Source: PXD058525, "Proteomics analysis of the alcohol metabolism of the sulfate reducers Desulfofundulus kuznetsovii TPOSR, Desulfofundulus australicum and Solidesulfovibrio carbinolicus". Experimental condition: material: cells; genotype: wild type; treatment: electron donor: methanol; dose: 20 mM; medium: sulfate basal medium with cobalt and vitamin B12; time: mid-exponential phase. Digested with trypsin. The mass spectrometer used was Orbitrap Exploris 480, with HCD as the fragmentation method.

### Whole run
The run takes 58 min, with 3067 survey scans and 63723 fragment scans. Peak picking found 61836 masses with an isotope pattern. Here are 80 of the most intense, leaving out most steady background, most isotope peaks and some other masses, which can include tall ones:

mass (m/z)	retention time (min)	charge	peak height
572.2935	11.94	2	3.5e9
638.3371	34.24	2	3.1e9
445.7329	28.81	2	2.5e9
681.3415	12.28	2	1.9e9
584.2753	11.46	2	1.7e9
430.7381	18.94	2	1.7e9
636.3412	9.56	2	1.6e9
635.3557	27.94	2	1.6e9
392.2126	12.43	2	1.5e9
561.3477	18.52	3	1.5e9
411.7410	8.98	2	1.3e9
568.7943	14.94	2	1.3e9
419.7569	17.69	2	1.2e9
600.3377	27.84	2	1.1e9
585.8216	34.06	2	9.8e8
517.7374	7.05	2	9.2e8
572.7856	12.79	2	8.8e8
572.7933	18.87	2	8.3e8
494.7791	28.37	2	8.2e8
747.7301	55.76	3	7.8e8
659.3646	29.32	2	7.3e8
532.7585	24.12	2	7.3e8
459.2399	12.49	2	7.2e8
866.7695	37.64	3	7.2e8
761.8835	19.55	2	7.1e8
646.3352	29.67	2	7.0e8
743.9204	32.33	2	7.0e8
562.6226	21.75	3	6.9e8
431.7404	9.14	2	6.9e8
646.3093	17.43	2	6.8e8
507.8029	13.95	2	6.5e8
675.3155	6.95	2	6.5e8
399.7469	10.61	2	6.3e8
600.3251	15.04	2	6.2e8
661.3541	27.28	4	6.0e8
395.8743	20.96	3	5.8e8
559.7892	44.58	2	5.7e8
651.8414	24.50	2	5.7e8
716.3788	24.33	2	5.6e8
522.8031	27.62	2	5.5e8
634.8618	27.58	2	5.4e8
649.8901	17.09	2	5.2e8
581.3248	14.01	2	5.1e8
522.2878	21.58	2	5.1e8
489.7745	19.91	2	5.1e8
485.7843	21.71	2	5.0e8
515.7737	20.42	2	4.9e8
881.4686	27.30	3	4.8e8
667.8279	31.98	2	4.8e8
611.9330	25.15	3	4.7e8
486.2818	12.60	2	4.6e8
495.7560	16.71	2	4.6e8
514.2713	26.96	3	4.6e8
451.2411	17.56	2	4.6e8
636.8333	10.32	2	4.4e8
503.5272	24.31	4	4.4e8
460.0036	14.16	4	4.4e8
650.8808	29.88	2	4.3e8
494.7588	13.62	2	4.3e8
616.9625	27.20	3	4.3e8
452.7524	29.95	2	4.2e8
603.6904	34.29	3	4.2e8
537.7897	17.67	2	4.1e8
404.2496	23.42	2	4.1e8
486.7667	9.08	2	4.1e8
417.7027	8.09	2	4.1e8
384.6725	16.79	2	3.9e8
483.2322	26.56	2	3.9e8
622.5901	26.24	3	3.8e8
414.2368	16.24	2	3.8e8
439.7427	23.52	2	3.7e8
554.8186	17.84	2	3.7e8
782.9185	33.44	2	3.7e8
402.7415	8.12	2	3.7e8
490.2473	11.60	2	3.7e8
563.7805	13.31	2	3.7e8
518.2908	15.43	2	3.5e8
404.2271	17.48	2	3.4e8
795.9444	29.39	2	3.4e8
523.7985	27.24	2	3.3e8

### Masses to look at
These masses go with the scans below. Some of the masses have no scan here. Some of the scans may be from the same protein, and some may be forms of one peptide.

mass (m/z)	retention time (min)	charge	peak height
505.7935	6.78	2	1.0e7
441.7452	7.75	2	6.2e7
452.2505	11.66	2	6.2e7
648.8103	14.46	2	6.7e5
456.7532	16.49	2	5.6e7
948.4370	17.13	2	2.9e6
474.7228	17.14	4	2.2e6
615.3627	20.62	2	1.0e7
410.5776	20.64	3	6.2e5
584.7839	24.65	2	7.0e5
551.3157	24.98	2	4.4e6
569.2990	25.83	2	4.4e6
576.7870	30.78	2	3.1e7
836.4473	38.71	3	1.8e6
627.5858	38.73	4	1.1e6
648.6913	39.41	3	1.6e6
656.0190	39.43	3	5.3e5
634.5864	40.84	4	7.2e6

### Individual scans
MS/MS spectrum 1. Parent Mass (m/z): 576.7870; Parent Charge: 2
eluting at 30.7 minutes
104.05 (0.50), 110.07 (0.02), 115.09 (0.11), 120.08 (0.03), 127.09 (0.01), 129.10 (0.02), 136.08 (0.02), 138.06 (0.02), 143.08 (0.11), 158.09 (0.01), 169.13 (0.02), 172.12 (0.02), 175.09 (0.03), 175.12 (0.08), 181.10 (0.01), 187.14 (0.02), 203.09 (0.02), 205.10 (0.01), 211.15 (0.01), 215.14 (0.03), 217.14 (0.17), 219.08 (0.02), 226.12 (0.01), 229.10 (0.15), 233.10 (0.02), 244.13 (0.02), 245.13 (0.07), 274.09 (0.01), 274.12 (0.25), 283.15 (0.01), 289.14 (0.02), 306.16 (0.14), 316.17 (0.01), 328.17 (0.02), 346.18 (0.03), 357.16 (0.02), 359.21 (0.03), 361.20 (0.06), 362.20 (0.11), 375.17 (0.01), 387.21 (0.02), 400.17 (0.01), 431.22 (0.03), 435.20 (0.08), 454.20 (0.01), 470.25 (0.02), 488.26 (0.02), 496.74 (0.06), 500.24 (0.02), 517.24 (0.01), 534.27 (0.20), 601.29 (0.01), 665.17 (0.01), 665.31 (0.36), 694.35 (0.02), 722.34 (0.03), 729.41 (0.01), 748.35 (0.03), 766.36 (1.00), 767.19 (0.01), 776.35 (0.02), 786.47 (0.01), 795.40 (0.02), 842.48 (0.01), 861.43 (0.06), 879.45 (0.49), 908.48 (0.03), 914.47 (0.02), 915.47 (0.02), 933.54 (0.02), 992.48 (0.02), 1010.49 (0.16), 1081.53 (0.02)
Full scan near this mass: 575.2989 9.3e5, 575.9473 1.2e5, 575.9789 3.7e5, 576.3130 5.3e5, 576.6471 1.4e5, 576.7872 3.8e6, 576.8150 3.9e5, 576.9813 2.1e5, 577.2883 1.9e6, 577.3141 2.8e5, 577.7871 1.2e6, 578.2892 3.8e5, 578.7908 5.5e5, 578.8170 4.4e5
Candidate sequences: {"AAMLTMVEMR": "confident, 99%"}
What each peak is: 104.05 is imm. M; 115.09 is a2; 143.08 is b2; 158.09 is y1-NH3; 175.09 is int. AM-CO; 175.12 is y1; 187.14 is int. LT-CO; 203.09 is int. AM; 205.10 is int. TM-CO; 215.14 is int. LT; 217.14 is int. ML-CO; 233.10 is int. TM; 245.13 is int. ML; 274.12 is b3; 289.14 is y2-NH3; 306.16 is y2; 316.17 is int. AML; 328.17 is int. MLT-H2O; 346.18 is int. MLT; 359.21 is a4; 375.17 is y6-NH3(2+); 387.21 is b4; 431.22 is y7-H2O(2+); 435.20 is y3; 470.25 is b5-H2O; 488.26 is b5; 496.74 is y8-H2O(2+); 517.24 is y4-NH3; 534.27 is y4; 601.29 is b6-H2O; 665.31 is y5; 748.35 is y6-H2O; 766.36 is y6; 861.43 is y7-H2O; 879.45 is y7; 992.48 is y8-H2O; 1010.49 is y8; 1081.53 is y9

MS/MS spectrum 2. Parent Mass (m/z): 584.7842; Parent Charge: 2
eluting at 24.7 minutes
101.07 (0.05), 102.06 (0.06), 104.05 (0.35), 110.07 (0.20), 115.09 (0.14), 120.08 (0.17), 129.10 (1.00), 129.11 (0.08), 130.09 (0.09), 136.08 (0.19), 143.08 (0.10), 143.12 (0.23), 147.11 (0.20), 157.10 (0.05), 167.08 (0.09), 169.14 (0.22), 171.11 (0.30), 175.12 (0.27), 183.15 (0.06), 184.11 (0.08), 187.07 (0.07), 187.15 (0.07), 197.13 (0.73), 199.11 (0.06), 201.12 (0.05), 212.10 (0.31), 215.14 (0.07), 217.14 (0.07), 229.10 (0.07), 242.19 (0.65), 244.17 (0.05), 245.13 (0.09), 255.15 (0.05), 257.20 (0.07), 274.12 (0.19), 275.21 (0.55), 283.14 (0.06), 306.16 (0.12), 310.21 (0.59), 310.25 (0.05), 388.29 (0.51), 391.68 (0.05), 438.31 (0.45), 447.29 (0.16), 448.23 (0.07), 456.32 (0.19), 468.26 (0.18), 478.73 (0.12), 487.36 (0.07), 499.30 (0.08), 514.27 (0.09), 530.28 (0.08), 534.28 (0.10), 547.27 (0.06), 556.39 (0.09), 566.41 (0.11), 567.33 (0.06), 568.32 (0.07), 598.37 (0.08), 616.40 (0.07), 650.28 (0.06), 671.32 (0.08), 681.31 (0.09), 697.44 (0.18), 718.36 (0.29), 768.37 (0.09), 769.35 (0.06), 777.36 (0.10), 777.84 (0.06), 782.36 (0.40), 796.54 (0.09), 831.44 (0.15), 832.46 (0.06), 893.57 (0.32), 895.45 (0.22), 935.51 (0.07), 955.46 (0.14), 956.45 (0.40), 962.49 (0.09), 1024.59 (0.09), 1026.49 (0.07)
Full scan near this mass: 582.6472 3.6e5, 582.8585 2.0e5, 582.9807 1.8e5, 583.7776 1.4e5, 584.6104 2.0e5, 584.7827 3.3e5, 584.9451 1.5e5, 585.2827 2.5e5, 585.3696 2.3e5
Against scan 1, this peptide measures about 15.99 Da heavier. The peaks in common include that scan's b2, b3, y1, y2 and y4. Moved by the same mass: scan 1's y5 to 681.31, y6 to 782.36, y7 to 895.45, y8 to 1026.49.
Candidate sequences: {"AAMLTM[+15.9949]VEMR": "confident, 99%"}
What each peak is: 102.06 is imm. E; 104.05 is imm. M; 115.09 is a2; 129.11 is imm. R; 143.08 is b2; 175.12 is y1; 274.12 is b3; 306.16 is y2; 391.68 is y6(2+); 448.23 is y7(2+); 534.28 is y4; 681.31 is y5; 718.36 is y6-CH4SO; 782.36 is y6; 831.44 is y7-CH4SO; 895.45 is y7; 962.49 is y8-CH4SO; 1026.49 is y8
Probable second peptide in the scan: KFPVVVINPR [z=2] - 499.30 is y4; 598.37 is y5; 697.44 is y6; 893.57 is y8

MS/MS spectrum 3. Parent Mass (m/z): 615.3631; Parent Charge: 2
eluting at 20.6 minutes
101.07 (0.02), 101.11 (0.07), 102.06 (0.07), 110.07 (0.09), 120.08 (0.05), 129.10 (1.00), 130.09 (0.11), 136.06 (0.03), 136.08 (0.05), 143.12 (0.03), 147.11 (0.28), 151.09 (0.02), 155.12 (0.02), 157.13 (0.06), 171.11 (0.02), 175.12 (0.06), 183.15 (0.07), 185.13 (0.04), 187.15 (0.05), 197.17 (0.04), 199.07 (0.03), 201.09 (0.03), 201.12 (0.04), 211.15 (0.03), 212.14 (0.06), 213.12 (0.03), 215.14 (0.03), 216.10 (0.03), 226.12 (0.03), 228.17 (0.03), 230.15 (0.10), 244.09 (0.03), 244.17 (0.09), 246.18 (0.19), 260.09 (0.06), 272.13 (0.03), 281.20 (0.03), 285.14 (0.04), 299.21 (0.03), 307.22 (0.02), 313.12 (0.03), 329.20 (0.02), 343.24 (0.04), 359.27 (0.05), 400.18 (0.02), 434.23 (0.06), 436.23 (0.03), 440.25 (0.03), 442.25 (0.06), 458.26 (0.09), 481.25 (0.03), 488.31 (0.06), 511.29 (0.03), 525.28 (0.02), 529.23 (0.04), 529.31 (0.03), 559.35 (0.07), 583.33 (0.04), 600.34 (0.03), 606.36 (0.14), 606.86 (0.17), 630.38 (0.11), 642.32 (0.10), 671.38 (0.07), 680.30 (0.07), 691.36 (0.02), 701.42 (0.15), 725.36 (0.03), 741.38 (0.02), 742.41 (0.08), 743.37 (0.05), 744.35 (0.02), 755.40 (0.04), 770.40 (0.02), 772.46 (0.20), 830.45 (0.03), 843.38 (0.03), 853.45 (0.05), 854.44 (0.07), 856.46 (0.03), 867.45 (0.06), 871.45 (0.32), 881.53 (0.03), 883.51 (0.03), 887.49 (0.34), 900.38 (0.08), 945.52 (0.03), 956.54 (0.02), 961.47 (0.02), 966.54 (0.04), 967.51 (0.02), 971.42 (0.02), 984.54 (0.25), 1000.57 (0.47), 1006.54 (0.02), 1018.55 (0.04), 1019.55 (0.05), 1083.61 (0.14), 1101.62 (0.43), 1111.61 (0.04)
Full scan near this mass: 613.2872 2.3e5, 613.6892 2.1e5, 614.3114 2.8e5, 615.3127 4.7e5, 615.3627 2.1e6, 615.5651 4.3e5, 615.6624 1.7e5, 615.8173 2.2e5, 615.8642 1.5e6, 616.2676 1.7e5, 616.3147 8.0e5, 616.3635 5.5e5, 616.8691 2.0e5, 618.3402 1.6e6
Candidate sequences: {"KTLDAAAAEIVK": "confident, 99%"}
What each peak is: 101.11 is a1; 102.06 is imm. E; 129.10 is y1-H2O; 130.09 is y1-NH3; 147.11 is y1; 187.15 is int. TL-CO; 201.09 is int. AE; 212.14 is b2-H2O; 213.12 is b2-NH3; 215.14 is int. TL; 228.17 is y2-H2O; 230.15 is b2; 246.18 is y2; 272.13 is int. AAE; 343.24 is b3; 359.27 is y3; 436.23 is b9(2+); 440.25 is b4-H2O; 458.26 is b4; 488.31 is y4; 511.29 is b5-H2O; 529.31 is b5; 559.35 is y5; 600.34 is b6; 606.36 is precursor-H2O(2+); 606.86 is precursor-NH3(2+); 630.38 is y6; 671.38 is b7; 701.42 is y7; 742.41 is b8; 772.46 is y8; 853.45 is b9-H2O; 854.44 is b9-NH3; 871.45 is b9; 887.49 is y9; 966.54 is b10-H2O; 967.51 is b10-NH3; 984.54 is b10; 1000.57 is y10; 1083.61 is b11; 1101.62 is y11

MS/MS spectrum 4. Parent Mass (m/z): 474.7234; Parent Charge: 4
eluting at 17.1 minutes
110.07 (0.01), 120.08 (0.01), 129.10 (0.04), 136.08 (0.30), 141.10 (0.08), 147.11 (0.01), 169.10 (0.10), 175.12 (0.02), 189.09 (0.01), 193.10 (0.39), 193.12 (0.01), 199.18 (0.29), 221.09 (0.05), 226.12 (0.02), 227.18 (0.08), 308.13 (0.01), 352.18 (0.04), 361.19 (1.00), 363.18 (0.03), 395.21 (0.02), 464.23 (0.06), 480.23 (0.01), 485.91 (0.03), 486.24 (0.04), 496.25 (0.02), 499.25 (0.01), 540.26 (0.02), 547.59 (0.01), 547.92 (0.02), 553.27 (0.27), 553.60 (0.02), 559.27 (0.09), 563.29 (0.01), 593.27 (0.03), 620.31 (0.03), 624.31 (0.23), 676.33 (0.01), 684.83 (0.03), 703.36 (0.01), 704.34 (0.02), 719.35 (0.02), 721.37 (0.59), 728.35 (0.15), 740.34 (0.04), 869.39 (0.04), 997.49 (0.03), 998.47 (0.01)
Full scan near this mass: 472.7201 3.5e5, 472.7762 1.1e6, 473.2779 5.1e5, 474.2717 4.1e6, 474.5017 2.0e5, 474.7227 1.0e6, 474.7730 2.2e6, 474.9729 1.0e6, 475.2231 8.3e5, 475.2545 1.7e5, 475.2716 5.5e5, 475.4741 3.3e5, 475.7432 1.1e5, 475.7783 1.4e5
Candidate sequences: {"GYGYSENKKEFETGMR": "confident, 99%"}
What each peak is: 120.08 is imm. F; 136.08 is imm. Y; 175.12 is y1; 193.10 is a2; 221.09 is b2; 308.13 is int. GYS; 363.18 is y3; 464.23 is y4; 485.91 is y12(3+); 486.24 is y12(3+) iso1; 499.25 is y8(2+); 540.26 is y13(3+); 559.27 is y14(3+); 563.29 is y9(2+); 593.27 is y5; 620.31 is y10(2+); 676.33 is y11-NH3(2+); 684.83 is y11(2+); 719.35 is y12-H2O(2+); 728.35 is y12(2+); 740.34 is y6; 869.39 is y7; 997.49 is y8
Probable second peptide in the scan: LIPAGTGYR [z=2] - 227.18 is b2; 395.21 is y3; 496.25 is y4; 553.27 is y5; 624.31 is y6; 721.37 is y7

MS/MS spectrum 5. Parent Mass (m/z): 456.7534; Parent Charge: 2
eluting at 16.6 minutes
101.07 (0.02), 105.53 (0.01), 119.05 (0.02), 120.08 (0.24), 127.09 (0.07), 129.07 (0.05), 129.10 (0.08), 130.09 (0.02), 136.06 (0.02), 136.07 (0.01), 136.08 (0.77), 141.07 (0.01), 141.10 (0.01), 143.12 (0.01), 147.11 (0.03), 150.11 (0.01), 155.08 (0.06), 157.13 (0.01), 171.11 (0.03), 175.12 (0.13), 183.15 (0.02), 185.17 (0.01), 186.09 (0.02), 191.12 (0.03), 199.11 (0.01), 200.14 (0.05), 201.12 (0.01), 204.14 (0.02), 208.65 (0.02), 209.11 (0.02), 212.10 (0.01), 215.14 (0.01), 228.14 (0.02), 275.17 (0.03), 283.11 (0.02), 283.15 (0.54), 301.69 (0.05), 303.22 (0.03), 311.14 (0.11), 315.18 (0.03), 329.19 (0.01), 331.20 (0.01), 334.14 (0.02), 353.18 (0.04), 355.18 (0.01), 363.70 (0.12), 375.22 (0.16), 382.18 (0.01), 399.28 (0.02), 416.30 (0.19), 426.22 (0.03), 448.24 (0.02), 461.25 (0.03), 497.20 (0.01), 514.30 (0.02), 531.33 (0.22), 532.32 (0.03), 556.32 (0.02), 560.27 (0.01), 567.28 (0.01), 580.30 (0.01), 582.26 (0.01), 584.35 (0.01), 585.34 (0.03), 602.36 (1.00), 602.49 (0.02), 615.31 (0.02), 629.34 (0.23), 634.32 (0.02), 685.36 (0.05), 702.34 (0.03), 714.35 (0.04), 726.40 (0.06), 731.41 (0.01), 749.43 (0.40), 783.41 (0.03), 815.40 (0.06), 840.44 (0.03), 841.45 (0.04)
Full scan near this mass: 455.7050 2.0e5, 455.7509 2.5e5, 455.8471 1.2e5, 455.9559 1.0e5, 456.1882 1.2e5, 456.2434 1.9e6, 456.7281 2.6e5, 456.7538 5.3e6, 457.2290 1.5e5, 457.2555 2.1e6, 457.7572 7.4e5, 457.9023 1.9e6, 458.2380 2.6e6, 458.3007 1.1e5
Candidate sequences: {"YFADLKR": "confident, 99%"}
What each peak is: 120.08 is imm. F; 136.08 is imm. Y; 175.12 is y1; 283.15 is a2; 301.69 is y5(2+); 303.22 is y2; 311.14 is b2; 334.14 is int. FAD; 375.22 is y6(2+); 382.18 is b3; 399.28 is y3-NH3; 416.30 is y3; 448.24 is precursor-NH3(2+); 497.20 is b4; 514.30 is y4-NH3; 531.33 is y4; 585.34 is y5-NH3; 602.36 is y5; 749.43 is y6

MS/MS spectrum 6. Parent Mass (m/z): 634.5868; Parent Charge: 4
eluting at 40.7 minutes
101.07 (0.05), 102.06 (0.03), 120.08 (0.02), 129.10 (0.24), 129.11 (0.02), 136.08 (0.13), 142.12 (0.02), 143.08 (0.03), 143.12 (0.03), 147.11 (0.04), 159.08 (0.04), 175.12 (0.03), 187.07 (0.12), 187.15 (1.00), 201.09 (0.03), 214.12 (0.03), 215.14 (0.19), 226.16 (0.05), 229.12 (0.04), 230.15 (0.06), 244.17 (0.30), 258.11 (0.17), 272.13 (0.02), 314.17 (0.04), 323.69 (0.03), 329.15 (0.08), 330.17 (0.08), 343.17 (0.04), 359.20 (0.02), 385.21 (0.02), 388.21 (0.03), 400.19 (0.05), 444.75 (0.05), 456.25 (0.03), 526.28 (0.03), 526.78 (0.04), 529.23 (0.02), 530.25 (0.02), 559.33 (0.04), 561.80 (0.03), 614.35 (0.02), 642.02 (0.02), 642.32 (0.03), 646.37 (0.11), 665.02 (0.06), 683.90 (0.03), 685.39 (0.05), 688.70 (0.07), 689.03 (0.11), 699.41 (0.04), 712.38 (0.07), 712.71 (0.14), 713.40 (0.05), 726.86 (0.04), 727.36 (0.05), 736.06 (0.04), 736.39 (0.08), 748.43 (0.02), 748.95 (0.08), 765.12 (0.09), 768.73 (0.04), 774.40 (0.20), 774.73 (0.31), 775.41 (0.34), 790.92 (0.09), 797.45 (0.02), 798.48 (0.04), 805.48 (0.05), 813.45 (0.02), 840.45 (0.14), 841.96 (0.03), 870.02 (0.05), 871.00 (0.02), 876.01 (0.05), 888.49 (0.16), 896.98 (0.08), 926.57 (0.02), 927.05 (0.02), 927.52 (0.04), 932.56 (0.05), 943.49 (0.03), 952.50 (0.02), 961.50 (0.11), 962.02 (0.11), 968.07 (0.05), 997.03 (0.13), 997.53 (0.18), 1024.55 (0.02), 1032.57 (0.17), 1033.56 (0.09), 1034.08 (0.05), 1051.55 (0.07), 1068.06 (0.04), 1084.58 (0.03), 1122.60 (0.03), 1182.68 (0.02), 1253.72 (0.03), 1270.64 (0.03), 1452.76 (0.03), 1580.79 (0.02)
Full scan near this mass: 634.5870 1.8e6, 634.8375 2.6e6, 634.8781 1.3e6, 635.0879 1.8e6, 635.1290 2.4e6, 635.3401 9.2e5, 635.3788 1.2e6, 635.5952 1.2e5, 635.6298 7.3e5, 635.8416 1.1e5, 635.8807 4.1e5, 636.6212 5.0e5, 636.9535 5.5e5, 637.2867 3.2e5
Candidate sequences: {"TLDAAAAEIVKNSEAYLESQQKR": "confident, 99%"}
What each peak is: 101.07 is imm. Q; 102.06 is imm. E; 129.11 is imm. R; 136.08 is imm. Y; 143.08 is int. AA; 159.08 is int. DA-CO; 175.12 is y1; 187.07 is int. DA; 187.15 is a2; 201.09 is int. AE; 214.12 is int. AAA; 215.14 is b2; 229.12 is int. LD; 258.11 is int. DAA; 272.13 is int. AAE; 314.17 is int. AEI; 323.69 is y5(2+); 329.15 is int. DAAA; 330.17 is b3; 343.17 is int. AAAE; 385.21 is int. AAEI; 388.21 is y6(2+); 444.75 is y7(2+); 526.28 is y8(2+); 526.78 is y8(2+) iso1; 559.33 is y4; 561.80 is y9(2+); 646.37 is y5; 665.02 is y17(3+); 688.70 is y18(3+); 689.03 is y18(3+) iso1; 712.38 is y19(3+); 712.71 is y19(3+) iso1; 726.86 is y12(2+); 727.36 is y12(2+) iso1; 736.06 is y20(3+); 736.39 is y20(3+) iso1; 774.40 is y21(3+); 774.73 is y21(3+) iso1; 775.41 is y6; 790.92 is y13(2+); 840.45 is y14(2+); 888.49 is y7; 896.98 is y15(2+); 952.50 is y16-H2O(2+); 961.50 is y16(2+); 997.03 is y17(2+); 997.53 is y17(2+) iso1; 1033.56 is y8-H2O; 1051.55 is y8; 1068.06 is y19(2+); 1122.60 is y9; 1580.79 is y13

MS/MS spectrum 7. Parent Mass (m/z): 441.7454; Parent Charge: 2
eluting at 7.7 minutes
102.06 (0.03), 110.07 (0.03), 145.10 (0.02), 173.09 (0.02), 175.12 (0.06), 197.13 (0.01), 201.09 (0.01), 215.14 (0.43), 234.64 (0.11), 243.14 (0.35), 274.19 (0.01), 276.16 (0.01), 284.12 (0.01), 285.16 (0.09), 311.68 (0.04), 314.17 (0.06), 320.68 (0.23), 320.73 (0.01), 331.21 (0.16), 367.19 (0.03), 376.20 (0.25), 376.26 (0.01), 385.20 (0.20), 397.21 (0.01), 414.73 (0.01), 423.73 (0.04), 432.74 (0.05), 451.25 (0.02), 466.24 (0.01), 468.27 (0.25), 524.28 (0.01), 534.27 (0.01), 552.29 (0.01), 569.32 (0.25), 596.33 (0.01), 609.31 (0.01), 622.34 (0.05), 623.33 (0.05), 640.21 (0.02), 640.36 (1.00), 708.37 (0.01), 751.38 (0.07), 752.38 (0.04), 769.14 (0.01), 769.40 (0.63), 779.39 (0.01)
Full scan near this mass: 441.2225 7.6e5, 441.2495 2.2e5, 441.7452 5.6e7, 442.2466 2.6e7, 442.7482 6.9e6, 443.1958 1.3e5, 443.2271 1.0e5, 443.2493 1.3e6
Candidate sequences: {"IEATHGVR": "confident, 99%"}
What each peak is: 102.06 is imm. E; 110.07 is imm. H; 145.10 is int. AT-CO; 173.09 is int. AT; 175.12 is y1; 201.09 is int. EA; 215.14 is a2; 234.64 is y4(2+); 243.14 is b2; 274.19 is y2; 276.16 is y5-H2O(2+); 285.16 is y5(2+); 311.68 is y6-H2O(2+); 314.17 is b3; 320.68 is y6(2+); 331.21 is y3; 376.20 is y7-H2O(2+); 385.20 is y7(2+); 397.21 is b4-H2O; 432.74 is precursor-H2O(2+); 451.25 is y4-NH3; 468.27 is y4; 534.27 is b5-H2O; 569.32 is y5; 609.31 is b6; 622.34 is y6-H2O; 623.33 is y6-NH3; 640.36 is y6; 708.37 is b7; 751.38 is y7-H2O; 752.38 is y7-NH3; 769.40 is y7

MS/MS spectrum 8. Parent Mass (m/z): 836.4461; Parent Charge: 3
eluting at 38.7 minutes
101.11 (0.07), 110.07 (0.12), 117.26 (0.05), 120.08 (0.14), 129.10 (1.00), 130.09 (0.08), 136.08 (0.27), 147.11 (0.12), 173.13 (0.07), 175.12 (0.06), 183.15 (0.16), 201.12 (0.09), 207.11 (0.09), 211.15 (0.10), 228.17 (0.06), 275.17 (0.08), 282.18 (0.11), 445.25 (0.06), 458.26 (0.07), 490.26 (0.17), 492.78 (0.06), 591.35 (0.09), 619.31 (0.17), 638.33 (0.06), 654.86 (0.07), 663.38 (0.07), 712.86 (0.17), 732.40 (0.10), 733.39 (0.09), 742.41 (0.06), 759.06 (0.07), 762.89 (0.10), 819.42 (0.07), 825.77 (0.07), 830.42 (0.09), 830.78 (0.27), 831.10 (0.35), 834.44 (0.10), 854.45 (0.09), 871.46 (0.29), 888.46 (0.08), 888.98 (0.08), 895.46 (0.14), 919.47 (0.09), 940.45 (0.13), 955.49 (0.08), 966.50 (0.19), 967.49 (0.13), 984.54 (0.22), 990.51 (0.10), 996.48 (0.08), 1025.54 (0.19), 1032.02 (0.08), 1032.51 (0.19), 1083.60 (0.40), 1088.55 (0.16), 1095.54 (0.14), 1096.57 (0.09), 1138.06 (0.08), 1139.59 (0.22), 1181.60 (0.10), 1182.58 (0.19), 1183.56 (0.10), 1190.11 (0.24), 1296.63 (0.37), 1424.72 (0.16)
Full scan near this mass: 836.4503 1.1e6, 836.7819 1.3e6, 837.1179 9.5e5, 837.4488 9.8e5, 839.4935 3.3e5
Relative to scan 3, the neutral mass is about 1277.60 Da heavier. Shared peaks include that scan's b4, b8, b9, b10, b11 and y1.
Candidate sequences: {"KTLDAAAAEIVKNSEAYLESQQK": "confident, 99%"}
What each peak is: 101.11 is a1; 129.10 is y1-H2O; 130.09 is y1-NH3; 136.08 is imm. Y; 147.11 is y1; 228.17 is int. VK; 275.17 is y2; 458.26 is b4; 490.26 is y4; 492.78 is b10(2+); 619.31 is y5; 654.86 is b13-NH3(2+); 663.38 is b13(2+); 712.86 is y12(2+); 732.40 is y6; 742.41 is b8; 762.89 is b15-NH3(2+); 830.78 is precursor-NH3(3+); 854.45 is b9-NH3; 871.46 is b9; 888.46 is b17(2+); 895.46 is y7; 966.50 is y8; 984.54 is b10; 1025.54 is y19(2+); 1083.60 is b11; 1095.54 is y9; 1139.59 is y21(2+); 1181.60 is y22-NH3(2+); 1182.58 is y10; 1190.11 is y22(2+); 1296.63 is y11; 1424.72 is y12

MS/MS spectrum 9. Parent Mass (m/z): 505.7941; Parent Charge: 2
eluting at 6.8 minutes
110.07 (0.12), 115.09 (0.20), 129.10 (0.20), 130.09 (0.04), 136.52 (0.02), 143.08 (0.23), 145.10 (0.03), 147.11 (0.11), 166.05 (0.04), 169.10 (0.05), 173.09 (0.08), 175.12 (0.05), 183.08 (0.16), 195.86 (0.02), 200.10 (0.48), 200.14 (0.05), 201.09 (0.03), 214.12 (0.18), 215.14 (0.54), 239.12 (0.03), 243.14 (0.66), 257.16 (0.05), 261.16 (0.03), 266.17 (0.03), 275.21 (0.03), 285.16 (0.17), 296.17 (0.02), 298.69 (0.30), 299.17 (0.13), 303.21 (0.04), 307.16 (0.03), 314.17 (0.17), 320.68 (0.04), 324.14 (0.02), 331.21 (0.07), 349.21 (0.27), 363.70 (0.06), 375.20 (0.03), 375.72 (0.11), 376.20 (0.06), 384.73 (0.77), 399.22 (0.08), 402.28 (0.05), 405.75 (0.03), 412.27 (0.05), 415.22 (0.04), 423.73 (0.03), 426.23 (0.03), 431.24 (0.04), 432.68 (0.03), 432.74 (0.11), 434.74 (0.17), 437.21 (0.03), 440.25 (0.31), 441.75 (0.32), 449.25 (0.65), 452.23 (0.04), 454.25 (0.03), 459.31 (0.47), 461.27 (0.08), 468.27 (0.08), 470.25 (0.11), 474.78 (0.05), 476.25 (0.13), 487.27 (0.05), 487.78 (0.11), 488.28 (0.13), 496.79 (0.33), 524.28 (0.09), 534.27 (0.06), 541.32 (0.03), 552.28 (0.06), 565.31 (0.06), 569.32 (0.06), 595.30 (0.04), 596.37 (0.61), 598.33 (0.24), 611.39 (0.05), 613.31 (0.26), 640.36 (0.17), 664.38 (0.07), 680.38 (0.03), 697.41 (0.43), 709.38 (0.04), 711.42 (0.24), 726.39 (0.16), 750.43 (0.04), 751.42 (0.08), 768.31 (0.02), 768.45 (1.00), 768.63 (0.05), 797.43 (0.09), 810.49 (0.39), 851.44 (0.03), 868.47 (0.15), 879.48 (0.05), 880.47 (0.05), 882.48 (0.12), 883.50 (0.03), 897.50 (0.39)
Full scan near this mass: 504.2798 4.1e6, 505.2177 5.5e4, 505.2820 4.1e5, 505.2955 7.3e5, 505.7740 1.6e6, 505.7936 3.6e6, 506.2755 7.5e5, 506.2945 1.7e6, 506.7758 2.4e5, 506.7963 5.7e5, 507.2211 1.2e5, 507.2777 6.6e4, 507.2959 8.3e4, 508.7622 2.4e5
Compared with scan 7, the neutral mass is about 128.10 Da heavier. The peaks in common include that scan's b2 and b3. Shifted by that mass, divided by the ion's charge: that scan's y1 to 303.21 (y2 here), y2 to 402.28 (y3 here), y3 to 459.31 (y4 here), y4 to 596.37 (y5 here), y4(2+) to 298.69 (y5(2+) here).
Candidate sequences: {"IEATHGVRK": "confident, 99%"}
What each peak is: 110.07 is imm. H; 129.10 is y1-H2O; 130.09 is y1-NH3; 145.10 is int. AT-CO; 147.11 is y1; 173.09 is int. AT; 183.08 is int. EA-H2O; 201.09 is int. EA; 215.14 is a2; 239.12 is int. TH; 243.14 is b2; 296.17 is b3-H2O; 298.69 is y5(2+); 303.21 is y2; 314.17 is b3; 349.21 is y6(2+); 375.72 is y7-H2O(2+); 384.73 is y7(2+); 402.28 is y3; 415.22 is b4; 423.73 is b8-H2O(2+); 432.74 is b8(2+); 440.25 is y8-H2O(2+); 449.25 is y8(2+); 459.31 is y4; 496.79 is precursor-H2O(2+); 524.28 is a5; 534.27 is b5-H2O; 552.28 is b5; 596.37 is y5; 680.38 is y6-NH3; 697.41 is y6; 751.42 is y7-NH3; 768.45 is y7; 879.48 is y8-H2O; 880.47 is y8-NH3; 897.50 is y8
Probable second peptide in the scan: AAAAIHTNNK [z=2] - 143.08 is b2; 214.12 is b3; 261.16 is y2; 285.16 is b4; 375.20 is y3; 476.25 is y4; 613.31 is y5; 797.43 is y7; 868.47 is y8

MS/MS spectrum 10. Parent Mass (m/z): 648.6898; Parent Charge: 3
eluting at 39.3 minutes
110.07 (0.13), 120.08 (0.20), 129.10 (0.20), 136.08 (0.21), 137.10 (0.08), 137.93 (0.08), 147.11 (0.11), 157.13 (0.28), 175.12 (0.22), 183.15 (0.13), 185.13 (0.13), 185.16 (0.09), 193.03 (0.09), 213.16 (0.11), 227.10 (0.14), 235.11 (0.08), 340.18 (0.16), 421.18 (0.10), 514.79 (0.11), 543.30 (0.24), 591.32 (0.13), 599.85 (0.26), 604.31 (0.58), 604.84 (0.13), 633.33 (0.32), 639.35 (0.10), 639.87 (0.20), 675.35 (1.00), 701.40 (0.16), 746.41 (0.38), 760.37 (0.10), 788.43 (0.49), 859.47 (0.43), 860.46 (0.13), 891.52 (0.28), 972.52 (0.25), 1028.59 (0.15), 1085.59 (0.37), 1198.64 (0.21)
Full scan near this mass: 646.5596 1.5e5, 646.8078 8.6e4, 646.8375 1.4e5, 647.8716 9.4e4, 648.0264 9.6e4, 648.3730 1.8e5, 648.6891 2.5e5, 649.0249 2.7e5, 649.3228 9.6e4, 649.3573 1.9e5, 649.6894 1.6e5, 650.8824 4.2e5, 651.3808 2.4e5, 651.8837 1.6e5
Candidate sequences: {"LVQEYIPELAIANSVER": "confident, 99%"}
What each peak is: 136.08 is imm. Y; 157.13 is int. LA-CO; 175.12 is y1; 185.13 is int. LA; 185.16 is a2; 213.16 is b2; 227.10 is int. PE; 591.32 is y11-NH3(2+); 604.31 is y5; 633.33 is b5; 675.35 is y6; 746.41 is b6; 788.43 is y7; 859.47 is y8; 972.52 is precursor(2+); 1085.59 is b9; 1198.64 is y11

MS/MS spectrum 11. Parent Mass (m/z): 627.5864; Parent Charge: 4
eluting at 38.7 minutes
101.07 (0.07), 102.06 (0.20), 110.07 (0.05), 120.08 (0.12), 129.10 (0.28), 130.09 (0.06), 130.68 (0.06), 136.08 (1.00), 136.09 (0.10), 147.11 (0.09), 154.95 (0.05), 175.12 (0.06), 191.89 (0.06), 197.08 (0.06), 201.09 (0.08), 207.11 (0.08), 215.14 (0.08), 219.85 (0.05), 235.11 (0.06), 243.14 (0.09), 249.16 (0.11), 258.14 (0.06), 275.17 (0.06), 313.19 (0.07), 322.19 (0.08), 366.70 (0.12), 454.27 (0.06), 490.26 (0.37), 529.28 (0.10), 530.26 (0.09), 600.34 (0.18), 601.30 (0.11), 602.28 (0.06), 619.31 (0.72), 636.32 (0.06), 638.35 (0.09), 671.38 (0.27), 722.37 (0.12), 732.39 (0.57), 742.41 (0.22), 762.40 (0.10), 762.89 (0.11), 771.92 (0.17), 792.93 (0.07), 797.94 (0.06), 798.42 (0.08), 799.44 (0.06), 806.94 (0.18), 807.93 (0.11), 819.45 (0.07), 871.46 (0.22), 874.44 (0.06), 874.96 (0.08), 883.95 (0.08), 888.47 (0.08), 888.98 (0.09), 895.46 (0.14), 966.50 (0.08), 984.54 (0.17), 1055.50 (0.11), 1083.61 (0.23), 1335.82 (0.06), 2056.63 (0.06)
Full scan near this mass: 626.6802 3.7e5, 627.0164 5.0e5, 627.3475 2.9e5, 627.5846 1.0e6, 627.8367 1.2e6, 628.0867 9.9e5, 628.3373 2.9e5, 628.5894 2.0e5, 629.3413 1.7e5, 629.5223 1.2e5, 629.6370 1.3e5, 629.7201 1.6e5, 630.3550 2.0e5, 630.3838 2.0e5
Same neutral mass as scan 8, in a different charge state and at about the same time. The peaks in common include that scan's b17(2+), y1, y2, y4, y5, y6, y7 and y8.
Candidate sequences: {"KTLDAAAAEIVKNSEAYLESQQK": "confident, 99%"}
What each peak is: 101.07 is imm. Q; 102.06 is imm. E; 129.10 is y1-H2O; 130.09 is y1-NH3; 136.08 is imm. Y; 147.11 is y1; 201.09 is int. AE; 207.11 is int. AY-CO; 215.14 is int. TL; 235.11 is int. AY; 243.14 is int. EI; 258.14 is y2-NH3; 275.17 is y2; 366.70 is y6(2+); 490.26 is y4; 600.34 is b6; 601.30 is y5-H2O; 602.28 is y5-NH3; 619.31 is y5; 671.38 is b7; 722.37 is y20(3+); 732.39 is y6; 742.41 is b8; 762.40 is y13(2+); 762.89 is b15-NH3(2+); 798.42 is b16-NH3(2+); 806.94 is b16(2+); 871.46 is b9; 874.44 is y15-H2O(2+); 888.47 is b17(2+); 895.46 is y7; 966.50 is y8; 984.54 is b10; 1083.61 is b11

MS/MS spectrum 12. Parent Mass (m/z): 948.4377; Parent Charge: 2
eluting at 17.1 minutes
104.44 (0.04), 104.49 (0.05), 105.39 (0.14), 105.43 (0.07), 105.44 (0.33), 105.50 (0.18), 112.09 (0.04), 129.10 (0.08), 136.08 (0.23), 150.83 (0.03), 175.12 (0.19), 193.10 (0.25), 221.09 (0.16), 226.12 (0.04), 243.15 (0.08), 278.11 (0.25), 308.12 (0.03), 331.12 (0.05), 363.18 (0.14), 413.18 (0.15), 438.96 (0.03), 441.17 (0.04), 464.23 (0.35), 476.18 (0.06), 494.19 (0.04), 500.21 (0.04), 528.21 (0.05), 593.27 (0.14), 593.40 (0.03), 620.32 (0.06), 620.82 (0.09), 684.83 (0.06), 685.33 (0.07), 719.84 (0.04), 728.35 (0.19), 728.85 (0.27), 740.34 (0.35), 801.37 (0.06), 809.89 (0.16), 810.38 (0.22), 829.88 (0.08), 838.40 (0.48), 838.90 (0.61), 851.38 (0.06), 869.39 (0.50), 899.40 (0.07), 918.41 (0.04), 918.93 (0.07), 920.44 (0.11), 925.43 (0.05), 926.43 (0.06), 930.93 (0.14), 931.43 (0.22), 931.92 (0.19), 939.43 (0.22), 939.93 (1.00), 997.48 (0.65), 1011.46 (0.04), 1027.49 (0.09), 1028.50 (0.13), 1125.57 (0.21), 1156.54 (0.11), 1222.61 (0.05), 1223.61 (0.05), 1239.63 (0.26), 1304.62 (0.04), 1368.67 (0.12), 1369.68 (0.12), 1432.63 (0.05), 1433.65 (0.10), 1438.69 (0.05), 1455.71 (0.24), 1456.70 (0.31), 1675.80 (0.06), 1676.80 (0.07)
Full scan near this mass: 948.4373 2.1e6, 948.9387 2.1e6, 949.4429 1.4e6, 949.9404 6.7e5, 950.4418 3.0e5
The same neutral mass as scan 4, at another charge and at about the same time. Shared peaks include that scan's y4, y5, y6, y7, y8, y10(2+), y11(2+) and y12(2+).
Candidate sequences: {"GYGYSENKKEFETGMR": "confident, 99%"}
What each peak is: 112.09 is imm. R-NH3; 136.08 is imm. Y; 175.12 is y1; 193.10 is a2; 221.09 is b2; 243.15 is int. NK; 278.11 is b3; 308.12 is int. GYS; 331.12 is int. SEN; 363.18 is y3; 413.18 is a4; 441.17 is b4; 464.23 is y4; 494.19 is int. YSEN; 500.21 is a5; 528.21 is b5; 593.27 is y5; 620.32 is y10(2+); 684.83 is y11(2+); 685.33 is y11(2+) iso1; 719.84 is y12-NH3(2+); 728.35 is y12(2+); 728.85 is y12(2+) iso1; 740.34 is y6; 801.37 is y13-NH3(2+); 809.89 is y13(2+); 810.38 is y13(2+) iso1; 829.88 is y14-NH3(2+); 838.40 is y14(2+); 838.90 is y14(2+) iso1; 851.38 is y7-H2O; 869.39 is y7; 899.40 is b8; 939.43 is precursor-H2O(2+); 939.93 is precursor-NH3(2+); 997.48 is y8; 1027.49 is b9; 1125.57 is y9; 1156.54 is b10; 1222.61 is y10-NH3; 1223.61 is y10-NH3 iso1; 1239.63 is y10; 1368.67 is y11; 1369.68 is y11 iso1; 1432.63 is b12; 1438.69 is y12-NH3; 1455.71 is y12; 1456.70 is y12 iso1; 1675.80 is y14; 1676.80 is y14 iso1

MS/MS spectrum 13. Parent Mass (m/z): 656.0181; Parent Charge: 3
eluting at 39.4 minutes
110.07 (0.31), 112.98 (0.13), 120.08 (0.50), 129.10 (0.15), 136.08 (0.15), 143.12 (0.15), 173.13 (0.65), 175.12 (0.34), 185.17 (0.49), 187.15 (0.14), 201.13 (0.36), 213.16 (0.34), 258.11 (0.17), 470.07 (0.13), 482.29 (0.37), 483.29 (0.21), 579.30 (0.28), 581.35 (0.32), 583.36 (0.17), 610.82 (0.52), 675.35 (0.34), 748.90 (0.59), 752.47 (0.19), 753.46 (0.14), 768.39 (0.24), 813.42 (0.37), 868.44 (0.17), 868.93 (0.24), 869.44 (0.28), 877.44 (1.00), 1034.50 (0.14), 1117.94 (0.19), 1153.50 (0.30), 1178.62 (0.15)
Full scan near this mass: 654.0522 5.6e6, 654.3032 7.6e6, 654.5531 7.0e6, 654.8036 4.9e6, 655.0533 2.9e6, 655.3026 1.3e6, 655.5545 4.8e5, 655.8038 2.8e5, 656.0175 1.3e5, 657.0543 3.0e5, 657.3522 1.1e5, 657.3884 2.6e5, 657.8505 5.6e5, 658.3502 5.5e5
Candidate sequences: {"LVQEYIPELAIANSVER + a sodium ion in place of a proton (+21.982 Da) (site open)": "possible, 40%"}
What each peak is: 136.08 is imm. Y; 175.12 is y1; 185.17 is a2; 213.16 is b2; 610.82 is y11(2+); 675.35 is y6; 748.90 is y13(2+); 813.42 is y14(2+); 868.44 is y15-H2O(2+); 877.44 is y15(2+); 1178.62 is b10

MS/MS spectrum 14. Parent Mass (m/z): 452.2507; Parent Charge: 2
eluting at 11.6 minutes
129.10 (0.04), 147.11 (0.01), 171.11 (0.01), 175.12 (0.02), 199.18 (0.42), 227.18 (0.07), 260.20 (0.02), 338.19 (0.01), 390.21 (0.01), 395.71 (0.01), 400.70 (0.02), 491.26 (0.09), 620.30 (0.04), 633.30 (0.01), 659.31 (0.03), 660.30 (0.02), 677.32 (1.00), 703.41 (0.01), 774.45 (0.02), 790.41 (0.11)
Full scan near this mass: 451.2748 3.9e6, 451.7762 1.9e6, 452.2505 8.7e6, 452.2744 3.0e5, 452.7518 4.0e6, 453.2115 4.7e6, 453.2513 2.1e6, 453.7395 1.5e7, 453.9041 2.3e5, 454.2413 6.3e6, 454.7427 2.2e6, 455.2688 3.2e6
Candidate sequences: {"LIGETNTR": "confident, 99%"}
What each peak is: 171.11 is int. IG; 175.12 is y1; 199.18 is a2; 227.18 is b2; 390.21 is y3; 395.71 is y7(2+); 491.26 is y4; 620.30 is y5; 659.31 is y6-H2O; 660.30 is y6-NH3; 677.32 is y6; 790.41 is y7

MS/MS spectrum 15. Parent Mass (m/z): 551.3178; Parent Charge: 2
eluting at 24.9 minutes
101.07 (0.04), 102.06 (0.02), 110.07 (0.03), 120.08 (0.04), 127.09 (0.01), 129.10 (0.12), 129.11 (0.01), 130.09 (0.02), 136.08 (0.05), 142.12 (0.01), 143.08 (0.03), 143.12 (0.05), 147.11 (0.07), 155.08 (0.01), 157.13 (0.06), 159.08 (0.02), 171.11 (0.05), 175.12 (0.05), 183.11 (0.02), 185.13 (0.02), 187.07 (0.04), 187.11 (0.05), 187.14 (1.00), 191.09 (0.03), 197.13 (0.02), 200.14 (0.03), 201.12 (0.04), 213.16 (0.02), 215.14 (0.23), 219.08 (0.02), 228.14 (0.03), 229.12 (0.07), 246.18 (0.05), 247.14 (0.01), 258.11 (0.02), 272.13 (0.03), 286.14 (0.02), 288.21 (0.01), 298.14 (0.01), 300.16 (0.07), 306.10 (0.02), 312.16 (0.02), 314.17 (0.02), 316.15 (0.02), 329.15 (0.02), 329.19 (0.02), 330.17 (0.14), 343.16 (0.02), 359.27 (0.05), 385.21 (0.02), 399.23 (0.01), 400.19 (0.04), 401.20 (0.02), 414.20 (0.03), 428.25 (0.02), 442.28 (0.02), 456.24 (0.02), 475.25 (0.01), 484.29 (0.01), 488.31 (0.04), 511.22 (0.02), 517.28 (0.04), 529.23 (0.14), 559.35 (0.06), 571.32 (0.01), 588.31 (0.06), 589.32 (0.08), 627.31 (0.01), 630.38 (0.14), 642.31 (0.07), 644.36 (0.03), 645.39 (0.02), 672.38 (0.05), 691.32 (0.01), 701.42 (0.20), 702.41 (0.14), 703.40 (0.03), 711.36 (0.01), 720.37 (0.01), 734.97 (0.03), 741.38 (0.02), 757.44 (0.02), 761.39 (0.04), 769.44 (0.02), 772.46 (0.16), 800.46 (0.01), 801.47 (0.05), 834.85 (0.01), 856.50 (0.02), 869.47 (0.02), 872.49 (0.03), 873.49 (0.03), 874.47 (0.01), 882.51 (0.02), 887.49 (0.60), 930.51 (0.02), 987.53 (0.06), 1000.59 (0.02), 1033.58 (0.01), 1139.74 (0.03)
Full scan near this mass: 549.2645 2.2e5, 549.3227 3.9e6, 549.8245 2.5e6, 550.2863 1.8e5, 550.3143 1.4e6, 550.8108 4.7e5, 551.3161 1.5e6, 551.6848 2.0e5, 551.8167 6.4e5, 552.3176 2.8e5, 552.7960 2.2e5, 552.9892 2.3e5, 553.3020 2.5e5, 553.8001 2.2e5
Relative to scan 3, this peptide measures about 128.09 Da lighter. Recurring here: that scan's y3, y4, y5, y6, y7, y8, y9 and y10. Shifted by that mass: that scan's b4 to 330.17 (b3 here).
Candidate sequences: {"TLDAAAAEIVK": "confident, 99%"}
What each peak is: 102.06 is imm. E; 129.10 is y1-H2O; 130.09 is y1-NH3; 143.08 is int. AA; 147.11 is y1; 159.08 is int. DA-CO; 187.07 is int. DA; 187.14 is a2; 197.13 is b2-H2O; 213.16 is int. IV; 215.14 is b2; 246.18 is y2; 258.11 is int. DAA; 272.13 is int. AAE; 300.16 is int. LDA; 312.16 is b3-H2O; 314.17 is int. AEI; 329.15 is int. DAAA; 330.17 is b3; 343.16 is int. AAAE; 359.27 is y3; 385.21 is int. AAEI; 401.20 is b4; 488.31 is y4; 559.35 is y5; 630.38 is y6; 701.42 is y7; 772.46 is y8; 869.47 is y9-H2O; 887.49 is y9; 1000.59 is y10
Probable second peptide in the scan: IDSLTELPGR [z=2] - 175.12 is y1; 229.12 is b2; 316.15 is b3; 442.28 is y4; 571.32 is y5; 672.38 is y6; 872.49 is y8

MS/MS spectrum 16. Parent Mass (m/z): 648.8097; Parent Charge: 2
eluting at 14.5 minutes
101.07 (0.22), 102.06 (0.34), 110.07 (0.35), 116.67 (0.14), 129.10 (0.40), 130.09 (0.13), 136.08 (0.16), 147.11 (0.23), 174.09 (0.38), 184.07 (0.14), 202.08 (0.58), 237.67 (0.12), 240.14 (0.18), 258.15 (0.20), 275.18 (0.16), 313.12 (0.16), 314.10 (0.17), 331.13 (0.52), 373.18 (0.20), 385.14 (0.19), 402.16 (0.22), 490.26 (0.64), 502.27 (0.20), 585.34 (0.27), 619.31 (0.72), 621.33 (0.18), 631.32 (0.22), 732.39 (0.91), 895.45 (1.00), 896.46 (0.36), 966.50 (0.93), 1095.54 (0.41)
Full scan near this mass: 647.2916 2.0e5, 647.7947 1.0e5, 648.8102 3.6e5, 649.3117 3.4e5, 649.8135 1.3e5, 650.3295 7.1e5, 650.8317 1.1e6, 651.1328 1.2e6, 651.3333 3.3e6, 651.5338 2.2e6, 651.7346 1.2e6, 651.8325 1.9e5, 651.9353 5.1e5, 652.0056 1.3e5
Compared with scan 8, the neutral mass is about 1210.71 Da lighter. Recurring here: that scan's y1, y2, y4, y5, y6, y7, y8 and y9.
Candidate sequences: {"NSEAYLESQQK": "confident, 99%"}
What each peak is: 101.07 is imm. Q; 102.06 is imm. E; 129.10 is y1-H2O; 130.09 is y1-NH3; 136.08 is imm. Y; 147.11 is y1; 174.09 is a2; 184.07 is b2-H2O; 202.08 is b2; 258.15 is y2-NH3; 275.18 is y2; 313.12 is b3-H2O; 314.10 is b3-NH3; 331.13 is b3; 385.14 is b4-NH3; 402.16 is b4; 490.26 is y4; 619.31 is y5; 732.39 is y6; 895.45 is y7; 966.50 is y8; 1095.54 is y9

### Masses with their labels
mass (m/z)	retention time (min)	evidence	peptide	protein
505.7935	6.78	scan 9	IEATHGVRK	Chemotaxis protein (A0A4P6HLF4)
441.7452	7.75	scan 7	IEATHGVR	Chemotaxis protein (A0A4P6HLF4)
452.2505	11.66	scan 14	LIGETNTR	Chemotaxis protein (A0A4P6HLF4)
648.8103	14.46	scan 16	NSEAYLESQQK	Chemotaxis protein (A0A4P6HLF4)
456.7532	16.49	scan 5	YFADLKR	Chemotaxis protein (A0A4P6HLF4)
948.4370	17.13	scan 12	GYGYSENKKEFETGMR	Chemotaxis protein (A0A4P6HLF4)
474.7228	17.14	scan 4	GYGYSENKKEFETGMR	Chemotaxis protein (A0A4P6HLF4)
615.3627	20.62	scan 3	KTLDAAAAEIVK	Chemotaxis protein (A0A4P6HLF4)
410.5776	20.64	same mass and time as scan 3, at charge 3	KTLDAAAAEIVK	Chemotaxis protein (A0A4P6HLF4)
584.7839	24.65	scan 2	AAMLTM[+15.9949]VEMR	Chemotaxis protein (A0A4P6HLF4)
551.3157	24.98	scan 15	TLDAAAAEIVK	Chemotaxis protein (A0A4P6HLF4)
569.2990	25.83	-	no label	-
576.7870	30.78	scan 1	AAMLTMVEMR	Chemotaxis protein (A0A4P6HLF4)
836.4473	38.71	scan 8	KTLDAAAAEIVKNSEAYLESQQK	Chemotaxis protein (A0A4P6HLF4)
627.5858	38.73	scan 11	KTLDAAAAEIVKNSEAYLESQQK	Chemotaxis protein (A0A4P6HLF4)
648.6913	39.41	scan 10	LVQEYIPELAIANSVER	Chemotaxis protein (A0A4P6HLF4)
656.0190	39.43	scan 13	LVQEYIPELAIANSVER + a sodium ion in place of a proton (+21.982 Da) (site open) (only a guess)	Chemotaxis protein (A0A4P6HLF4), if the peptide is right
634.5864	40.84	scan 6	TLDAAAAEIVKNSEAYLESQQKR	Chemotaxis protein (A0A4P6HLF4)

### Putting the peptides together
- Scans 1, 2, 3, 4, 5, 6, 7, 8, 9, 10, 11, 12, 14, 15 and 16: 12 peptides of Chemotaxis protein (C3Y92_12585, A0A4P6HLF4, Solidesulfovibrio carbinolicus). These scans cover residues 42-91 and 126-165 of its 677 residues. Scan 13 may belong here too.